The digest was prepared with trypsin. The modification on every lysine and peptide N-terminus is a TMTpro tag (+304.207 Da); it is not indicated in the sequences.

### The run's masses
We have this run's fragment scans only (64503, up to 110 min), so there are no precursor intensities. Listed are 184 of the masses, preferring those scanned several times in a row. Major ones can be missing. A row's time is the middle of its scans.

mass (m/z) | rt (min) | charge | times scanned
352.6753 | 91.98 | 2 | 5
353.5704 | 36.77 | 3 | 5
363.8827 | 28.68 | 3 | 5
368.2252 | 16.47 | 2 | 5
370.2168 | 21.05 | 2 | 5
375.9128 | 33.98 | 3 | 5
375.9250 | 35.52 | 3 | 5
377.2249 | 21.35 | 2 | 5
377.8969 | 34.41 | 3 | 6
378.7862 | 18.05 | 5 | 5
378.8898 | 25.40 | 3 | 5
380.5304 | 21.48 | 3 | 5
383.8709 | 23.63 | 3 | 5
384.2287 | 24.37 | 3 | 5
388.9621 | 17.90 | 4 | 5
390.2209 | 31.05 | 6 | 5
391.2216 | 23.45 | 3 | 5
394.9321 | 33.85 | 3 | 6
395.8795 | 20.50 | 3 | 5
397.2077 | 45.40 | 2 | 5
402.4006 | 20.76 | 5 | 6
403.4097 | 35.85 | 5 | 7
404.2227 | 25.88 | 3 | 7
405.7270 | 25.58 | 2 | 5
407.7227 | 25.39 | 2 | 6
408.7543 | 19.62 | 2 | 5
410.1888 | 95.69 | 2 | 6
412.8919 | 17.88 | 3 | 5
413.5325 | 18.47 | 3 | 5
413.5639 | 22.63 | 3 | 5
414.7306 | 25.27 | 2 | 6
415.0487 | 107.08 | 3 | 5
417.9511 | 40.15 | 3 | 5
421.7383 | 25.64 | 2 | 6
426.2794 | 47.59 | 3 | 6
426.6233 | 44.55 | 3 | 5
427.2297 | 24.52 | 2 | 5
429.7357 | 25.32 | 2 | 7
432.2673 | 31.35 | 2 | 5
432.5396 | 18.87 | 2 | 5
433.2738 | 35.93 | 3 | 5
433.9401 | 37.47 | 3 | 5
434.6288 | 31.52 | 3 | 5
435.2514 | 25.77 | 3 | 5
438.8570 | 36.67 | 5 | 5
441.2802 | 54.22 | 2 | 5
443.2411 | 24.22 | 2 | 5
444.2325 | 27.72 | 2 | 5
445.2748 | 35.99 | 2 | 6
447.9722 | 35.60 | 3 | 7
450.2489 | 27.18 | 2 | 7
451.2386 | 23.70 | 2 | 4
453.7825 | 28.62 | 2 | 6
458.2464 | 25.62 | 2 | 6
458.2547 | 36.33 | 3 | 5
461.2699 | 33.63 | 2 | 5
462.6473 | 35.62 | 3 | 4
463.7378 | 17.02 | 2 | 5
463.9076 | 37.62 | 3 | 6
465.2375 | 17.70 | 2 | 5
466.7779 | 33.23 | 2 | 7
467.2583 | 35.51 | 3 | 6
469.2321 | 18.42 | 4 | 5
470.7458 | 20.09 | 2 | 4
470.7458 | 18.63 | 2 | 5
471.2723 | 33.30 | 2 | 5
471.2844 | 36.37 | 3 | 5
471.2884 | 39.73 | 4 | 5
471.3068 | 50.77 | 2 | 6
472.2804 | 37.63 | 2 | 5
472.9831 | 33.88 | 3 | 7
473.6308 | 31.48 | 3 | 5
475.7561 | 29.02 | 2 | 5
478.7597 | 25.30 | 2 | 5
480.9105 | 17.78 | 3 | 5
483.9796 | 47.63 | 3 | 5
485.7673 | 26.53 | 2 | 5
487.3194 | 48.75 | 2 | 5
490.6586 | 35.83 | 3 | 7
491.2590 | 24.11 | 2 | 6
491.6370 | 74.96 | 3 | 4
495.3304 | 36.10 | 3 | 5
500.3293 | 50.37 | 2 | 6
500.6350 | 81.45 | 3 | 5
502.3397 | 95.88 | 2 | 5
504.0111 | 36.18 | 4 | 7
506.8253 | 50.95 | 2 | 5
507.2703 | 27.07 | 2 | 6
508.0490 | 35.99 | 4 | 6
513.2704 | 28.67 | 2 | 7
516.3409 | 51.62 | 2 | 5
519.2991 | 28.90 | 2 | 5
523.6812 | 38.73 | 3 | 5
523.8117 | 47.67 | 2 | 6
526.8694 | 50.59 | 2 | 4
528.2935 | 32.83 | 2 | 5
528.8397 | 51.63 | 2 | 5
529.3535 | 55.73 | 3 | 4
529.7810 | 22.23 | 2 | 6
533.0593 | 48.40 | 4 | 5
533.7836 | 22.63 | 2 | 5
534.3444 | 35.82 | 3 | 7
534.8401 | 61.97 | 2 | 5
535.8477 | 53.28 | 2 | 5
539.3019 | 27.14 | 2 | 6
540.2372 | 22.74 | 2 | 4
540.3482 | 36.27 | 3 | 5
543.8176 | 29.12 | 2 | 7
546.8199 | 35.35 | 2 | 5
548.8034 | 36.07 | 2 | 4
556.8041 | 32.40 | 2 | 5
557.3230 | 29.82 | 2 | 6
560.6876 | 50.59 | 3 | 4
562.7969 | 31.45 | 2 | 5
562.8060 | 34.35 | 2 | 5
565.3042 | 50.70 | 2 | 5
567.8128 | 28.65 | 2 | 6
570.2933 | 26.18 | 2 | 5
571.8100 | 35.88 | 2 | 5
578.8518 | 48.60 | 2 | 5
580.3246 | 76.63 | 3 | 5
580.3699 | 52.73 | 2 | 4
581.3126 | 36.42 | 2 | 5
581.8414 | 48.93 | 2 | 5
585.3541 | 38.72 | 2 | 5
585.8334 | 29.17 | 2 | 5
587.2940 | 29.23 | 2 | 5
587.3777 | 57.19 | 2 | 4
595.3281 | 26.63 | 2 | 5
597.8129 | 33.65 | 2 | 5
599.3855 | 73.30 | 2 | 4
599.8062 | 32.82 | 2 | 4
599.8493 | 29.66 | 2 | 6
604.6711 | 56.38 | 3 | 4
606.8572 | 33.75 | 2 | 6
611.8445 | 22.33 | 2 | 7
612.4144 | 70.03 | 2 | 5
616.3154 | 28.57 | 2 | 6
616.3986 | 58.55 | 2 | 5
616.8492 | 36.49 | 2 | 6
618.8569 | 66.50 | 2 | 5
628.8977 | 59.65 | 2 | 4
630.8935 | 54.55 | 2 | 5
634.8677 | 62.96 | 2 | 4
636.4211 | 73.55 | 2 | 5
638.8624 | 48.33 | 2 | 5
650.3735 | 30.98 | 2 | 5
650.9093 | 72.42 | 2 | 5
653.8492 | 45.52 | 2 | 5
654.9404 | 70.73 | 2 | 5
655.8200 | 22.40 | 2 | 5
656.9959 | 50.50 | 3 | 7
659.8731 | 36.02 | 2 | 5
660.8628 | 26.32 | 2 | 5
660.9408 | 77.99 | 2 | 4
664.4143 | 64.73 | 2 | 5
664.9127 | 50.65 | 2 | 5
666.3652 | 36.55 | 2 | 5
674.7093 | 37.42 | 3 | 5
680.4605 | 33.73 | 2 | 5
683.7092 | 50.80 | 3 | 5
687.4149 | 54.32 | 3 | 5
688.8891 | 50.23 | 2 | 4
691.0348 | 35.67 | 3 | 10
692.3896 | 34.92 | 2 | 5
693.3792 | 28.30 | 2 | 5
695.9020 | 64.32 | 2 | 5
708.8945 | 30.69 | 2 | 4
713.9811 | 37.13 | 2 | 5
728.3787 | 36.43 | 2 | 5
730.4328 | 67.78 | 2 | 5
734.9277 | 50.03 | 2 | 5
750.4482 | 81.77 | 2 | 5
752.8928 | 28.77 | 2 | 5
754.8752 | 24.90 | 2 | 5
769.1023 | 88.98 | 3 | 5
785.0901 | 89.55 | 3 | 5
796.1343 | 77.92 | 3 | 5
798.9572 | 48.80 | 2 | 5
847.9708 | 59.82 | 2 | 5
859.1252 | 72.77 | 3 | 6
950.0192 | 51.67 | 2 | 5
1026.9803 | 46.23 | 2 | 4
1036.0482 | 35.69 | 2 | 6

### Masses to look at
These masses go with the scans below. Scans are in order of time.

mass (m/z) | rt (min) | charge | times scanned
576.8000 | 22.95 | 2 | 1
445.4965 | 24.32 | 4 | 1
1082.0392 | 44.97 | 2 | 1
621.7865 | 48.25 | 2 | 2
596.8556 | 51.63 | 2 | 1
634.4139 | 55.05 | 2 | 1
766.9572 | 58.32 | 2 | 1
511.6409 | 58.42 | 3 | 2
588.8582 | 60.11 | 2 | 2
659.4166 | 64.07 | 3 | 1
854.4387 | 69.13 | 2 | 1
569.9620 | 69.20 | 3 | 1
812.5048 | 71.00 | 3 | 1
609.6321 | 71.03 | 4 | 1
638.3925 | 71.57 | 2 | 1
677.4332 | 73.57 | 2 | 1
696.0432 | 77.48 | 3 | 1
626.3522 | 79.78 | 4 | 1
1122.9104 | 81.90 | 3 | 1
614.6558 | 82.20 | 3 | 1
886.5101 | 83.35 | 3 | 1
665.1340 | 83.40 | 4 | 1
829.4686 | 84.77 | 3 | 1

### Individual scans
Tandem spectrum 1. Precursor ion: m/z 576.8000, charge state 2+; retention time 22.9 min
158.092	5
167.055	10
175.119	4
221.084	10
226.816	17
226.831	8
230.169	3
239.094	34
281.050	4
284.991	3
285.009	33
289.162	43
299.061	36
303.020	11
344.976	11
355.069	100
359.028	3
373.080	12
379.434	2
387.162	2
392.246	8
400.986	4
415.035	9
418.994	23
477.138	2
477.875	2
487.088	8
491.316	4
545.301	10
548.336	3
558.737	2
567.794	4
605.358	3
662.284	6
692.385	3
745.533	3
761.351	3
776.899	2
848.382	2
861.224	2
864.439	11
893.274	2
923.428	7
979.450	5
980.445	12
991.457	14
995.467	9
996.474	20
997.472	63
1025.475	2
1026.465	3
Peptide candidates:
- SVGGSGDGGR [0.99]
Peaks accounted for:
y1 175.119
y3 289.162
y8 662.284
y9 761.351
b1 392.246
b2 491.316
b3 548.336
b4 605.358
b5 692.385
b7 864.439
y1-17 158.092
y4-17 387.162
parent-18^2 567.794

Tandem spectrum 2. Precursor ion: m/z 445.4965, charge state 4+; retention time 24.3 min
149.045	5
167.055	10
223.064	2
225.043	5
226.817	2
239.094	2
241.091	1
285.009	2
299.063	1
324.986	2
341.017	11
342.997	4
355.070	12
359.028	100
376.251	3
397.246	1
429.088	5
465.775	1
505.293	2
Peptide candidates:
- AETNEHDRAK [0.90]
Peaks accounted for:
y4^2 397.246
y5^2 465.775
b1 376.251
b2 505.293

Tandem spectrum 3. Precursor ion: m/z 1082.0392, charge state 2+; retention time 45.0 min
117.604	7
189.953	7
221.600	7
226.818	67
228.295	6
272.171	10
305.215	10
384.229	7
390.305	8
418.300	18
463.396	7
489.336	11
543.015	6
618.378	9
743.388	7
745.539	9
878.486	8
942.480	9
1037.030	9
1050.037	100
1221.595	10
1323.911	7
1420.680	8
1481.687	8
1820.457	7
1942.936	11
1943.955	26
Peptide candidates:
- LAESEASNDQAPVQM[+15.9949]PR [0.90]
Peaks accounted for:
y2 272.171
y6 743.388
y8 942.480
b1 418.300
b2 489.336
b3 618.378
b9 1221.595
b11 1420.680
y8-64 878.486
a1 390.305
parent-64^2 1050.037
tag ion 305.215

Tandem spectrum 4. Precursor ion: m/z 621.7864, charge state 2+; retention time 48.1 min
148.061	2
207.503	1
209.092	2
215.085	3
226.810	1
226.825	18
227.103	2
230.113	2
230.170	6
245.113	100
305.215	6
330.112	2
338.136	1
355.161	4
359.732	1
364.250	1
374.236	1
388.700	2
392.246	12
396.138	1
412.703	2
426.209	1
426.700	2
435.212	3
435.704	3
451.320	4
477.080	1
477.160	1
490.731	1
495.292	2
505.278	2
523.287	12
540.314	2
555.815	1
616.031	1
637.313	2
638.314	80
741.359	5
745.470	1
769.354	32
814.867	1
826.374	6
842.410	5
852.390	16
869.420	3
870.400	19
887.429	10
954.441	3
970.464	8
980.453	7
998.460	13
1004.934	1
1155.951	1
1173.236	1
Peptide candidates:
- SMDMTQPE [0.99]
Peaks accounted for:
y1 148.061
y2 245.113
b1 392.246
b2 523.287
b3 638.314
b4 769.354
b5 870.400
b6 998.460
y2-18 227.103
y3-18 355.161
b2-18 505.278
b5-18 852.390
b6-18 980.453
a1 364.250
a2 495.292
a4 741.359
a5 842.410
a6 970.464
int TQ 230.113
tag ion 305.215

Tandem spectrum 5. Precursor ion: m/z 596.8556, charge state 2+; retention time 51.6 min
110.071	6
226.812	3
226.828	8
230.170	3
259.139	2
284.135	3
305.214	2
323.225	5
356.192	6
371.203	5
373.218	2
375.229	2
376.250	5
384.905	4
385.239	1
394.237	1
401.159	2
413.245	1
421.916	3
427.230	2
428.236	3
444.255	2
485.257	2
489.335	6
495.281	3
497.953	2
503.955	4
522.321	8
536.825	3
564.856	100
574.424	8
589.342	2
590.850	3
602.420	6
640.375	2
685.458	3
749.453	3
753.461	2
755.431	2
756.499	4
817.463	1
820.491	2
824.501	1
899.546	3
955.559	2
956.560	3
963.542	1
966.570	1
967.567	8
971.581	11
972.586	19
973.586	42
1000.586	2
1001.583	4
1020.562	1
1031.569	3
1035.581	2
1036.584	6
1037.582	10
Peptide candidates:
- ALIM[+15.9949]APTR [0.90]
Peaks accounted for:
y3 373.218
y4 444.255
y7 817.463
b1 376.250
b2 489.335
b3 602.420
b4 749.453
b5 820.491
y2-17 259.139
y3-17 356.192
y4-17 427.230
y6-64 640.375
y7-64 753.461
b4-64 685.458
b7-18 1000.586
a3 574.424
parent-64^2 564.856
tag ion 305.214

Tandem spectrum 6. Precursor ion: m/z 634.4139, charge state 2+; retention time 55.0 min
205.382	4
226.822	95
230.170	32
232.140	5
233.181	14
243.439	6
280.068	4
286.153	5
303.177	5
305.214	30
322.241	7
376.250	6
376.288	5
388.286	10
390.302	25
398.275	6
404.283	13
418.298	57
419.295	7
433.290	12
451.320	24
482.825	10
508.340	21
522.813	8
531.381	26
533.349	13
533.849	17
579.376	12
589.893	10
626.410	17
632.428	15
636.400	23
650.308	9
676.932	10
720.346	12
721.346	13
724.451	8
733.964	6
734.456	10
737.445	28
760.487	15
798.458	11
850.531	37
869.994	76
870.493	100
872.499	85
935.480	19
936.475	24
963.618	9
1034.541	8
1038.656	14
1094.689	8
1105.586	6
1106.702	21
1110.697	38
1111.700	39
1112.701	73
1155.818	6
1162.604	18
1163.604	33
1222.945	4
Peptide candidates:
- IITGAGK [0.90]
Peaks accounted for:
y1 451.320
y2 508.340
y3 579.376
y4 636.400
y5 737.445
y6 850.531
b1 418.298
b2 531.381
b3 632.428
b5 760.487
a1 390.302
tag ion 305.214

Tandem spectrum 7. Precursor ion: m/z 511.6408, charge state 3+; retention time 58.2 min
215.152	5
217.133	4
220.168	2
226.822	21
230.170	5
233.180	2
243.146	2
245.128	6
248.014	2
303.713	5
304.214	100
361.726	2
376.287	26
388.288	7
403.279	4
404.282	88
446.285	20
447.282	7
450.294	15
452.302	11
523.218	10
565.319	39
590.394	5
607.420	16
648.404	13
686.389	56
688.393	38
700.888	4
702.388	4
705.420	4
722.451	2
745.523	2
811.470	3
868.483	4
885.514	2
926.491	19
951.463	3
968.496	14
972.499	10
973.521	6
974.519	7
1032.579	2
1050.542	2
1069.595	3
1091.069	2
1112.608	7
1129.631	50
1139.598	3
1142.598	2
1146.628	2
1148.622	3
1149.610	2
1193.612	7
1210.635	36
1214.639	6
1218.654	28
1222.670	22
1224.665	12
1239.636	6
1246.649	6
Peptide candidates:
- VPFYDKR [0.99]
Peaks accounted for:
y2 607.420
y2^2 304.214
y3 722.451
y3^2 361.726
y4 885.514
y5 1032.579
y6 1129.631
y6^2 565.319
b1 404.282
b3 648.404
b4 811.470
b5 926.491
y2-17 590.394
y3-17 705.420
y4-17 868.483
y6-17 1112.608
a1 376.287
int PF-28 217.133
int PF 245.128
int PFYD 523.218

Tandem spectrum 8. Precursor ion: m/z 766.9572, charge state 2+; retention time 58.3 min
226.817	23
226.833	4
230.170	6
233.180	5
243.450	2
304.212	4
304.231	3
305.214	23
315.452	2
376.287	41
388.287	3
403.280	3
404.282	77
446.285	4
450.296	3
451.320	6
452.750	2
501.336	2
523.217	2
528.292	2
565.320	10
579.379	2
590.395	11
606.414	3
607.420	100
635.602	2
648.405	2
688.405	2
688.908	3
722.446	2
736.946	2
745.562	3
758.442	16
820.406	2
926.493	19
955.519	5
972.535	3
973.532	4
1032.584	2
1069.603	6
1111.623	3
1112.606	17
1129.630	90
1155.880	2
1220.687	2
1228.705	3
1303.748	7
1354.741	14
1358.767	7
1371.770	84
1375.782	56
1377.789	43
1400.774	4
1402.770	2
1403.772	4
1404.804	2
Same neutral mass as scan 7, at another charge and at about the same time. The peaks in common include scan 7's b1, b3, b5, y2, y3, y5, y6 and y6^2.
Peptide candidates:
- VPFYDKR [0.90]
Peaks accounted for:
y2 607.420
y3 722.446
y5 1032.584
y6 1129.630
y6^2 565.320
b1 404.282
b2 501.336
b3 648.405
b5 926.493
y2-17 590.395
y6-18 1111.623
y6-17 1112.606
a1 376.287
parent-17^2 758.442
int PFYD 523.217
int PFYDK 955.519
tag ion 305.214

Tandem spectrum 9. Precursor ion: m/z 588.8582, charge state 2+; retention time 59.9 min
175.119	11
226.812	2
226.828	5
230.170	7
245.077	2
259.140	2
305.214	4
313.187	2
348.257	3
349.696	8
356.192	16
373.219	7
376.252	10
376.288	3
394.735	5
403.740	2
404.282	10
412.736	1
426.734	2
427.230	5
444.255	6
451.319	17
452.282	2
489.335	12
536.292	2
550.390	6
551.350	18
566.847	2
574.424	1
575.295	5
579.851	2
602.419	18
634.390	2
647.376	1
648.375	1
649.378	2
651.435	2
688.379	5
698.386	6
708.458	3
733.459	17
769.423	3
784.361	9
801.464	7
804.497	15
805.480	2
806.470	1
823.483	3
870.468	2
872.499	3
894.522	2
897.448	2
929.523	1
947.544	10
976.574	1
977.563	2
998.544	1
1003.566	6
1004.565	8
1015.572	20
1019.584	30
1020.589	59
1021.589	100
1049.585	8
Relative to scan 5, the neutral mass is about 15.99 Da lighter. Shared peaks include that scan's b1, b2, b3, y3 and y4. Moved by the same mass: that scan's b4 to 733.459, b5 to 804.497, y7 to 801.464.
Peptide candidates:
- ALIMAPTR [0.99]
Peaks accounted for:
y1 175.119
y3 373.219
y4 444.255
y5 575.295
y6 688.379
y7 801.464
b1 376.252
b2 489.335
b3 602.419
b4 733.459
b5 804.497
y2-17 259.140
y3-17 356.192
y4-17 427.230
a1 348.257
a3 574.424
parent-18^2 579.851
tag ion 305.214

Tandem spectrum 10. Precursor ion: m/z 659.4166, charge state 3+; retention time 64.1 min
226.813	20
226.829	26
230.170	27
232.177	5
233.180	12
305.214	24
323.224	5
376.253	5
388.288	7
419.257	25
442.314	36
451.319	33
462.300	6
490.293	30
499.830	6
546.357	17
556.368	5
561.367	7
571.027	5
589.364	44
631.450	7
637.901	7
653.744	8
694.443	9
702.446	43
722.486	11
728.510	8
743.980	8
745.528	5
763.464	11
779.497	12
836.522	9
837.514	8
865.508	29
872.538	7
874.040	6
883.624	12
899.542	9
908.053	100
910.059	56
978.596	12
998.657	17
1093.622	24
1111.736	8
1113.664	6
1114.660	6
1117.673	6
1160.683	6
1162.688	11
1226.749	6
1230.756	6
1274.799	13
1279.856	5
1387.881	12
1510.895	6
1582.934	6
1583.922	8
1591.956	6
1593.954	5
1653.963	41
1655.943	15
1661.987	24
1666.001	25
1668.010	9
Peptide candidates:
- NAVLYIDKK [0.99]
Peaks accounted for:
y1 451.319
y2 883.624
y2^2 442.314
y3 998.657
y3^2 499.830
y4 1111.736
y4^2 556.368
y5 1274.799
y5^2 637.901
y6 1387.881
y6^2 694.443
y7^2 743.980
y8^2 779.497
b1 419.257
b2 490.293
b3 589.364
b4 702.446
b5 865.508
b6 978.596
b7 1093.622
b8^2 763.464
a2 462.300
a3 561.367
a5 837.514
parent-17^3 653.744
tag ion 305.214

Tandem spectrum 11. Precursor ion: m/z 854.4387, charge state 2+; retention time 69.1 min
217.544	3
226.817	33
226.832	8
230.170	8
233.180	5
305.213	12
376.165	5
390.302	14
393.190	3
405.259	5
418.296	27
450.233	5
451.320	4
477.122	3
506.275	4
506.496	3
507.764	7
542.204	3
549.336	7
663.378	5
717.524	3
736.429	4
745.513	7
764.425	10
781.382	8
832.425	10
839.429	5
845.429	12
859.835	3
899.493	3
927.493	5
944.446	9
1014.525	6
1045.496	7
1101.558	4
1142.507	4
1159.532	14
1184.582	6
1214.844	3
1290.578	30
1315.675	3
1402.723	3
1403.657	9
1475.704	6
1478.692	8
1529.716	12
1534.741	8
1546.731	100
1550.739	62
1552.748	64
Peptide candidates:
- LMNTYSSTLSMR [0.99]
Peaks accounted for:
y3 393.190
y4 506.275
y7 781.382
y8 944.446
y9 1045.496
y10 1159.532
y11 1290.578
b1 418.296
b2 549.336
b3 663.378
b4 764.425
b5 927.493
b6 1014.525
b7 1101.558
b9 1315.675
b10 1402.723
y3-17 376.165
y10-17 1142.507
b8-18 1184.582
a1 390.302
a4 736.429
a5 899.493
parent-18^2 845.429
tag ion 305.213

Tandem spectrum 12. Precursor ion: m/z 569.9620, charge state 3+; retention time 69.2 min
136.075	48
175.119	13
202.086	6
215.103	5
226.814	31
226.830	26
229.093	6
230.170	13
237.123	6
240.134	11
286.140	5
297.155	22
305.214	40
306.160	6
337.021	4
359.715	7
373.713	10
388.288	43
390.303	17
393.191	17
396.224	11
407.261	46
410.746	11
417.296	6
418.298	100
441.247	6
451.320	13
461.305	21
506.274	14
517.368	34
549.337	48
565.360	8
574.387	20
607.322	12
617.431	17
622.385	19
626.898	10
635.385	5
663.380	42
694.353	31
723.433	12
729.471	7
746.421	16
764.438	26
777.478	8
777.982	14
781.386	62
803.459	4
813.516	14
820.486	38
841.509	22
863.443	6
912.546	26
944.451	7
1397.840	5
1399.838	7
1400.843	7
Same neutral mass as scan 11, at another charge and at about the same time. The peaks in common include scan 11's b1, b2, b3, y3, y4, y7 and y8.
Peptide candidates:
- LMNTYSSTLSMR [0.99]
Peaks accounted for:
y1 175.119
y2 306.160
y3 393.191
y4 506.274
y5 607.322
y6 694.353
y7 781.386
y8 944.451
b1 418.298
b2 549.337
b3 663.380
b4-18 746.421
a1 390.303
a3 635.385
immonium Y 136.075
tag ion 305.214

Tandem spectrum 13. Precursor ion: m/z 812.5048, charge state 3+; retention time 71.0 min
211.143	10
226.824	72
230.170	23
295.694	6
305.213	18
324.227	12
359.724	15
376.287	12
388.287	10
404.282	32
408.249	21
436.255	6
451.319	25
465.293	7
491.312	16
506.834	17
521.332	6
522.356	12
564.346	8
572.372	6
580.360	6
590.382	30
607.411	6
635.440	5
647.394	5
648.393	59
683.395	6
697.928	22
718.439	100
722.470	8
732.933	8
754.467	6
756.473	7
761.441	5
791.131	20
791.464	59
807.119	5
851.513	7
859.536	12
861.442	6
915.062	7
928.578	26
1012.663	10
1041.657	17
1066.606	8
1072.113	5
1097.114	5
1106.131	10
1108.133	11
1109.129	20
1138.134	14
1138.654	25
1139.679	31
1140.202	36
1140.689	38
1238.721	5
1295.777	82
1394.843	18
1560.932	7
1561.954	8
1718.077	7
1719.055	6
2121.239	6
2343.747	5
Peptide candidates:
- VSVQPLIVPADKEK [0.99]
Peaks accounted for:
y1 451.319
y2 580.360
y3 1012.663
y3^2 506.834
y4^2 564.346
y6 1295.777
y6^2 648.393
y7 1394.843
y7^2 697.928
y8^2 754.467
y10 1718.077
y10^2 859.536
b1 404.282
b2 491.312
b3 590.382
b4 718.439
b6 928.578
b7 1041.657
b3-18 572.372
a1 376.287
int PL 211.143
int PLI 324.227
tag ion 305.213

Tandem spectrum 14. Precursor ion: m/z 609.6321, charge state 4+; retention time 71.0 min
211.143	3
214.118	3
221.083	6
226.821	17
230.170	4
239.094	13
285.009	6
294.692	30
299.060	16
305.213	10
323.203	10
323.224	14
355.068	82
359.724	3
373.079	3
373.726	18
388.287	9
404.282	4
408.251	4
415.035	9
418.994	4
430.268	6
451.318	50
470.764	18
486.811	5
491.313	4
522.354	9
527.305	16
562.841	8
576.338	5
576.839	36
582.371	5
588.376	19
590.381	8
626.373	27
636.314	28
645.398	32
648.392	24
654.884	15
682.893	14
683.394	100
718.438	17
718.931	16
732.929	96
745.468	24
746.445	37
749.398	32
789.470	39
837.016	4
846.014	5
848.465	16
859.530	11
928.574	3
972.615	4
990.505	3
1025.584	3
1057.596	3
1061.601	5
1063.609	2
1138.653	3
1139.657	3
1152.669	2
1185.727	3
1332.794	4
Same neutral mass as scan 13, in a different charge state and at about the same time. Recurring here: scan 13's b1, b2, b3, b4, b6, y1, y6^2 and y10^2.
Peptide candidates:
- VSVQPLIVPADKEK [0.90]
Peaks accounted for:
y1 451.318
y6^2 648.392
y10^2 859.530
b1 404.282
b2 491.313
b3 590.381
b4 718.438
b6 928.574
y8-18^2 745.468
tag ion 305.213

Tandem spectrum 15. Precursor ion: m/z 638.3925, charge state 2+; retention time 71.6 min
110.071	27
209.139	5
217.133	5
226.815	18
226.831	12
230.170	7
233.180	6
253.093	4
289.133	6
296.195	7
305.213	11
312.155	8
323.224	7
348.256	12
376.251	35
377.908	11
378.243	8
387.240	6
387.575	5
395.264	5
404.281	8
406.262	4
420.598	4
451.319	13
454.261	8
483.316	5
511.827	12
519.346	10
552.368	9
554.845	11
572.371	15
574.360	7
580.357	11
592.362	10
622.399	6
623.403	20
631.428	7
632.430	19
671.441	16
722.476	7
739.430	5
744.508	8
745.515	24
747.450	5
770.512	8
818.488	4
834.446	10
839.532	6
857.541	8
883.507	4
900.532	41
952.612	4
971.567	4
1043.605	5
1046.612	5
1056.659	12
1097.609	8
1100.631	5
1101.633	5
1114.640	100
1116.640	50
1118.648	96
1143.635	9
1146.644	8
Peptide candidates:
- APVVVSIMR [0.99]
Peaks accounted for:
y8 900.532
b1 376.251
b3 572.371
b4 671.441
b5 770.512
b6 857.541
y2-17 289.133
y8-17 883.507
b6-18 839.532
b7-18 952.612
a1 348.256
tag ion 305.213
Likely co-fragmented peptide: TILLPVDHVATK (3+, m/z 639.07): y1 451.319, b2 519.346, y2 552.368, y3 623.403, b3 632.430, y4 722.476, b4 745.515, b7 1056.659

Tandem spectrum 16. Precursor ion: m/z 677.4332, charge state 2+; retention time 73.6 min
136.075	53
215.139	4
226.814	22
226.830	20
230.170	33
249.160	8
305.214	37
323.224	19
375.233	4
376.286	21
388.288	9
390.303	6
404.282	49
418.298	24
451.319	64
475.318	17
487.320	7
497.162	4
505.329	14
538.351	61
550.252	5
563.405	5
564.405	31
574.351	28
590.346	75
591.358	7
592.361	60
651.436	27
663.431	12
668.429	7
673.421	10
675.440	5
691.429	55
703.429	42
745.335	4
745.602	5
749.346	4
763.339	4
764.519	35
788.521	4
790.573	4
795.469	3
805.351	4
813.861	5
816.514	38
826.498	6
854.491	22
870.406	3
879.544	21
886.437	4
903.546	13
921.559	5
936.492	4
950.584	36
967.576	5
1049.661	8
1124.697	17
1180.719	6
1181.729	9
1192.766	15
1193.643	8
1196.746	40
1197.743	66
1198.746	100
Peptide candidates:
- VADLLSK [0.99]
Peaks accounted for:
y1 451.319
y2 538.351
y3 651.436
y4 764.519
y5 879.544
y6 950.584
b1 404.282
b2 475.318
b3 590.346
b4 703.429
b5 816.514
b6 903.546
a1 376.286
a4 675.440
a5 788.521
parent-18^2 668.429
tag ion 305.214

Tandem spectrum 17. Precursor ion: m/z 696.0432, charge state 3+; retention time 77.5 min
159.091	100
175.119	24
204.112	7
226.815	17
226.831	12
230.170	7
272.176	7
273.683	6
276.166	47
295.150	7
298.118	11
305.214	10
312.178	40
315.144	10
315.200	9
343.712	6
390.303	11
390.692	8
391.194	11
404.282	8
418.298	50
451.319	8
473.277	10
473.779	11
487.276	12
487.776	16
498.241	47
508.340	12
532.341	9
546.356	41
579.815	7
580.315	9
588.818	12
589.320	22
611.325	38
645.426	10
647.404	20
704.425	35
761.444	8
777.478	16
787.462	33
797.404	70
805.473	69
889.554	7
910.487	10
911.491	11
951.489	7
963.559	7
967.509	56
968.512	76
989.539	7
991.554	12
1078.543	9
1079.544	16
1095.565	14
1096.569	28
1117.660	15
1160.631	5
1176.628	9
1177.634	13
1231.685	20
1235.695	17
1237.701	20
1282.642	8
Peptide candidates:
- IQTGTWQGIWLGEHR [0.99]
Peaks accounted for:
y1 175.119
y2 312.178
y4 498.241
y5 611.325
y6 797.404
y7 910.487
y8 967.509
y9 1095.565
b1 418.298
b2 546.356
b3 647.404
b4 704.425
b5 805.473
b6 991.554
b8 1176.628
y2-17 295.150
y6-17^2 390.692
y9-17 1078.543
b5-18 787.462
a1 390.303
a5 777.478
a6 963.559
int WQ 315.144
immonium W 159.091
tag ion 305.214
y7+i 911.491
Likely co-fragmented peptide: VQIIMLDTR (2+, m/z 696.91): y2 276.166, y3 391.194, b2 532.341, b3 645.426, b5 889.554, y8 989.539, b7 1117.660

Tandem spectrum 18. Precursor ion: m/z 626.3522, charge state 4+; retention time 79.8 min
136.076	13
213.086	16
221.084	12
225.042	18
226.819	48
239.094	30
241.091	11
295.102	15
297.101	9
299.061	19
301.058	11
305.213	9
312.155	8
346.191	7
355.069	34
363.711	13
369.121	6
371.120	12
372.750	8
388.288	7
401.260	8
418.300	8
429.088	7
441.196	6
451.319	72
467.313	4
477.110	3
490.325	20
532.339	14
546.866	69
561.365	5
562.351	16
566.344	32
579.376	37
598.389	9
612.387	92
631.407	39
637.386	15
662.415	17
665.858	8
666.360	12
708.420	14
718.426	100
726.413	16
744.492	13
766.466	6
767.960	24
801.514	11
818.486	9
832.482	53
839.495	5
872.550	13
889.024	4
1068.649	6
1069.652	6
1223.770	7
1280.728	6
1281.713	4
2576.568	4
Peptide candidates:
- GLGVLGAGTM[+15.9949]GGGIAYVAADK [0.90]
Peaks accounted for:
y1 451.319
y2 566.344
y3 637.386
y4 708.420
b3 532.339
b4 631.407
b5 744.492
b6 801.514
b7 872.550
immonium Y 136.076
tag ion 305.213

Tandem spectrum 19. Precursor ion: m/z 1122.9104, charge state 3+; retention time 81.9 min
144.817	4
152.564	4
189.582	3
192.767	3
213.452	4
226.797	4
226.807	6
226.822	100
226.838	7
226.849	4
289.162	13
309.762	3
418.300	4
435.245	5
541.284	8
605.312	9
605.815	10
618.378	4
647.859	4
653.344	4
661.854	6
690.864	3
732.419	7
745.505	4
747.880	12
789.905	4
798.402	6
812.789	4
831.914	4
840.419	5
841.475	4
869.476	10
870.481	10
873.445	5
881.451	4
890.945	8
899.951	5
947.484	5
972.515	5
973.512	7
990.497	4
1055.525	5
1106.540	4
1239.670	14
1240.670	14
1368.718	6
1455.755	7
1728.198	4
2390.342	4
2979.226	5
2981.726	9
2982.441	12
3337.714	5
Peptide candidates:
- IAENHPDQLGDTTTLSEPAVVQELVDNR isolated at M+1 [0.99]
Peaks accounted for:
y2 289.162
y7 873.445
y8 972.515
y11 1239.670
y12 1368.718
y13 1455.755
b1 418.300
b3 618.378
b4 732.419
b5 869.476
b5^2 435.245
b7^2 541.284
b8^2 605.312
b9^2 661.854
b11^2 747.880
b12^2 798.402
b9-17^2 653.344
b13-17^2 840.419
b14-17^2 890.945
b15-17^2 947.484
b16-18^2 990.497
b17-17^2 1055.525
b8^2+i 605.815
b5+i 870.481
y8+i 973.512
y11+i 1240.670

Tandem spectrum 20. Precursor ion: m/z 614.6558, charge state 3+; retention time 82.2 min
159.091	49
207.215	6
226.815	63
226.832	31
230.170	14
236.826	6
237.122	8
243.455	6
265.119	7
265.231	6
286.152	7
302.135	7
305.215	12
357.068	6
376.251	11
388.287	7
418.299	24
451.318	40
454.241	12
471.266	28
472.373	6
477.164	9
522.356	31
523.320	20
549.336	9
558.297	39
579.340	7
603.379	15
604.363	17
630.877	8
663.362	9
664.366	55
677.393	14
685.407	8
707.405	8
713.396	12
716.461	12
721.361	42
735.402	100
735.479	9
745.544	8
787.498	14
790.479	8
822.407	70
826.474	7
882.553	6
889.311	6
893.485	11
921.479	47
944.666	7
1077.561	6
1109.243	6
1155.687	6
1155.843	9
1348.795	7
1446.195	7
Peptide candidates:
- LMDAWVTYSPAQR [0.99]
Peaks accounted for:
y4 471.266
y5 558.297
y6 721.361
y7 822.407
b1 418.299
b2 549.336
b3 664.366
b4 735.402
b5 921.479
y2-17 286.152
y4-17 454.241
a4 707.405
a5 893.485
int TY-28 237.122
int TY 265.119
immonium W 159.091
tag ion 305.215

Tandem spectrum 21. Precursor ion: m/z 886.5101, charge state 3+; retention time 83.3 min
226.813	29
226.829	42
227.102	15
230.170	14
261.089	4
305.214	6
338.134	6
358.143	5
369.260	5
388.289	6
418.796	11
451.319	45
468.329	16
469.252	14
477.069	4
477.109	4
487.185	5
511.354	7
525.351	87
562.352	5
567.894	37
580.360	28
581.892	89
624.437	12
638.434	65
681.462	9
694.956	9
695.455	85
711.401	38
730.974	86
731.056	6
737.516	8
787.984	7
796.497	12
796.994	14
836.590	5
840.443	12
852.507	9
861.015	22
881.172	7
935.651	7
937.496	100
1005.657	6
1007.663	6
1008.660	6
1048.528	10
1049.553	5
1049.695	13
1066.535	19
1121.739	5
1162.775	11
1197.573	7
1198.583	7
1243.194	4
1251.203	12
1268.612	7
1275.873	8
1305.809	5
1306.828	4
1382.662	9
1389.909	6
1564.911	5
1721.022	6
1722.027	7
Peptide candidates:
- KVVNIINAMEPEMEK [0.99]
Peaks accounted for:
y1 451.319
y2 580.360
y3 711.401
y4 840.443
y5 937.496
y5^2 469.252
y6 1066.535
y7 1197.573
y8 1268.612
y9 1382.662
b1 737.516
b1^2 369.260
b2 836.590
b2^2 418.796
b3 935.651
b3^2 468.329
b4 1049.695
b4^2 525.351
b5 1162.775
b5^2 581.892
b6^2 638.434
b7 1389.909
b7^2 695.455
b8^2 730.974
b9^2 796.497
b10 1721.022
b10^2 861.015
y2-18 562.352
y6-18 1048.528
b9-17^2 787.984
b10-17^2 852.507
int EP 227.102
int ME 261.089
int MEP 358.143
int MEPE 487.185
tag ion 305.214
b9^2+i 796.994
y7+i 1198.583
b10+i 1722.027

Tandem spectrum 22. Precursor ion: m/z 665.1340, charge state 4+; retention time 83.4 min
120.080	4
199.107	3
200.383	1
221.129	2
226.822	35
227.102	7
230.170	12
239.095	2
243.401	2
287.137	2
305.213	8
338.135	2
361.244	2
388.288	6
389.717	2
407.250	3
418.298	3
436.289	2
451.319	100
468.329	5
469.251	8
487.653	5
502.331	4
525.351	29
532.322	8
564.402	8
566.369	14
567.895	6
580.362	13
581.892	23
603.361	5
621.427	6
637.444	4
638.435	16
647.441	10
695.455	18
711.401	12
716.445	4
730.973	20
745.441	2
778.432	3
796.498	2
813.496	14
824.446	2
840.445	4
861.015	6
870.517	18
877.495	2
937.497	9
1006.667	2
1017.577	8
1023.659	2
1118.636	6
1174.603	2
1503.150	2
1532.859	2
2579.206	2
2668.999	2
Same neutral mass as scan 21, in a different charge state and at about the same time. Recurring here: scan 21's b9^2, b10^2, y1, y2, y3, y4, y5 and y5^2.
Peptide candidates:
- KVVNIINAMEPEMEK [0.99]
Peaks accounted for:
y1 451.319
y2 580.362
y3 711.401
y4 840.445
y5 937.497
y5^2 469.251
b3^2 468.329
b4^2 525.351
b5^2 581.892
b6^2 638.435
b7^2 695.455
b8^2 730.973
b9^2 796.498
b10^2 861.015
int EP-28 199.107
int EP 227.102
tag ion 305.213

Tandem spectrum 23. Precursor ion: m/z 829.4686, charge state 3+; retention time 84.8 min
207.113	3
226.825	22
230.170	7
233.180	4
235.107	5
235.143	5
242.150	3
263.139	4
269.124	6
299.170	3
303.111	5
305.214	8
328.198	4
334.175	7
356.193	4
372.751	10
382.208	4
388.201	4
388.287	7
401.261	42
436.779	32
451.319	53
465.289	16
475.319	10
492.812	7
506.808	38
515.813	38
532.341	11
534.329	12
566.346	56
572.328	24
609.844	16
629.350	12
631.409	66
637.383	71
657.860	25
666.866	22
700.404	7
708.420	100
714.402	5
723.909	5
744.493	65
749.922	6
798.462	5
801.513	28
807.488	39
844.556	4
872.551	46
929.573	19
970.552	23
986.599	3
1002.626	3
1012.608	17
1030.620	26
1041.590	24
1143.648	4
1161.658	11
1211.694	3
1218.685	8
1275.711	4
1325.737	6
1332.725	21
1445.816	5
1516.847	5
Relative to scan 18, this peptide measures about 16.00 Da lighter. Recurring here: that scan's b4, b5, b6, b7, y1, y2, y3 and y4.
Peptide candidates:
- GLGVLGAGTMGGGIAYVAADK [0.99]
Peaks accounted for:
y1 451.319
y2 566.346
y3 637.383
y4 708.420
y5 807.488
y6 970.552
y7 1041.590
y9 1211.694
y11 1325.737
b2 475.319
b3 532.341
b4 631.409
b5 744.493
b6 801.513
b7 872.551
b8 929.573
b9 1030.620
b10 1161.658
b11 1218.685
b12 1275.711
b13 1332.725
b14 1445.816
b15 1516.847
b9-18 1012.608
b10-18 1143.648
a7 844.556
a9 1002.626
int AY-28 207.113
int AY 235.107
int YV-28 235.143
int LGA 242.150
int YV 263.139
int LGAG 299.170
int MGGG 303.111
int AYV 334.175
tag ion 305.214

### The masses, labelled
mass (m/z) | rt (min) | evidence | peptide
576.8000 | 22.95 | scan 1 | SVGGSGDGGR
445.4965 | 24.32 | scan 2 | AETNEHDRAK
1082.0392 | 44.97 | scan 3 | LAESEASNDQAPVQM[+15.9949]PR
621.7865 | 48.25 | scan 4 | SMDMTQPE
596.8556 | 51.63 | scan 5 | ALIM[+15.9949]APTR
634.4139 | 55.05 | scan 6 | IITGAGK
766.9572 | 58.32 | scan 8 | VPFYDKR
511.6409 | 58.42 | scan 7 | VPFYDKR
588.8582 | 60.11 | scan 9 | ALIMAPTR
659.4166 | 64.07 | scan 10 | NAVLYIDKK
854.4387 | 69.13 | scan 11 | LMNTYSSTLSMR
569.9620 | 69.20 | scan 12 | LMNTYSSTLSMR
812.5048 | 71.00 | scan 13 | VSVQPLIVPADKEK
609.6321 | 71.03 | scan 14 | VSVQPLIVPADKEK
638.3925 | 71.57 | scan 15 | APVVVSIMR
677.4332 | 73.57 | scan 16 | VADLLSK
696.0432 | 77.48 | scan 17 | IQTGTWQGIWLGEHR
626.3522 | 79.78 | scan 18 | GLGVLGAGTM[+15.9949]GGGIAYVAADK
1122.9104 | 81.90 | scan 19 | IAENHPDQLGDTTTLSEPAVVQELVDNR isolated at M+1
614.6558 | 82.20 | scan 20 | LMDAWVTYSPAQR
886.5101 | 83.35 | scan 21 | KVVNIINAMEPEMEK
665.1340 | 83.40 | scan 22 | KVVNIINAMEPEMEK
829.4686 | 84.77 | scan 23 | GLGVLGAGTMGGGIAYVAADK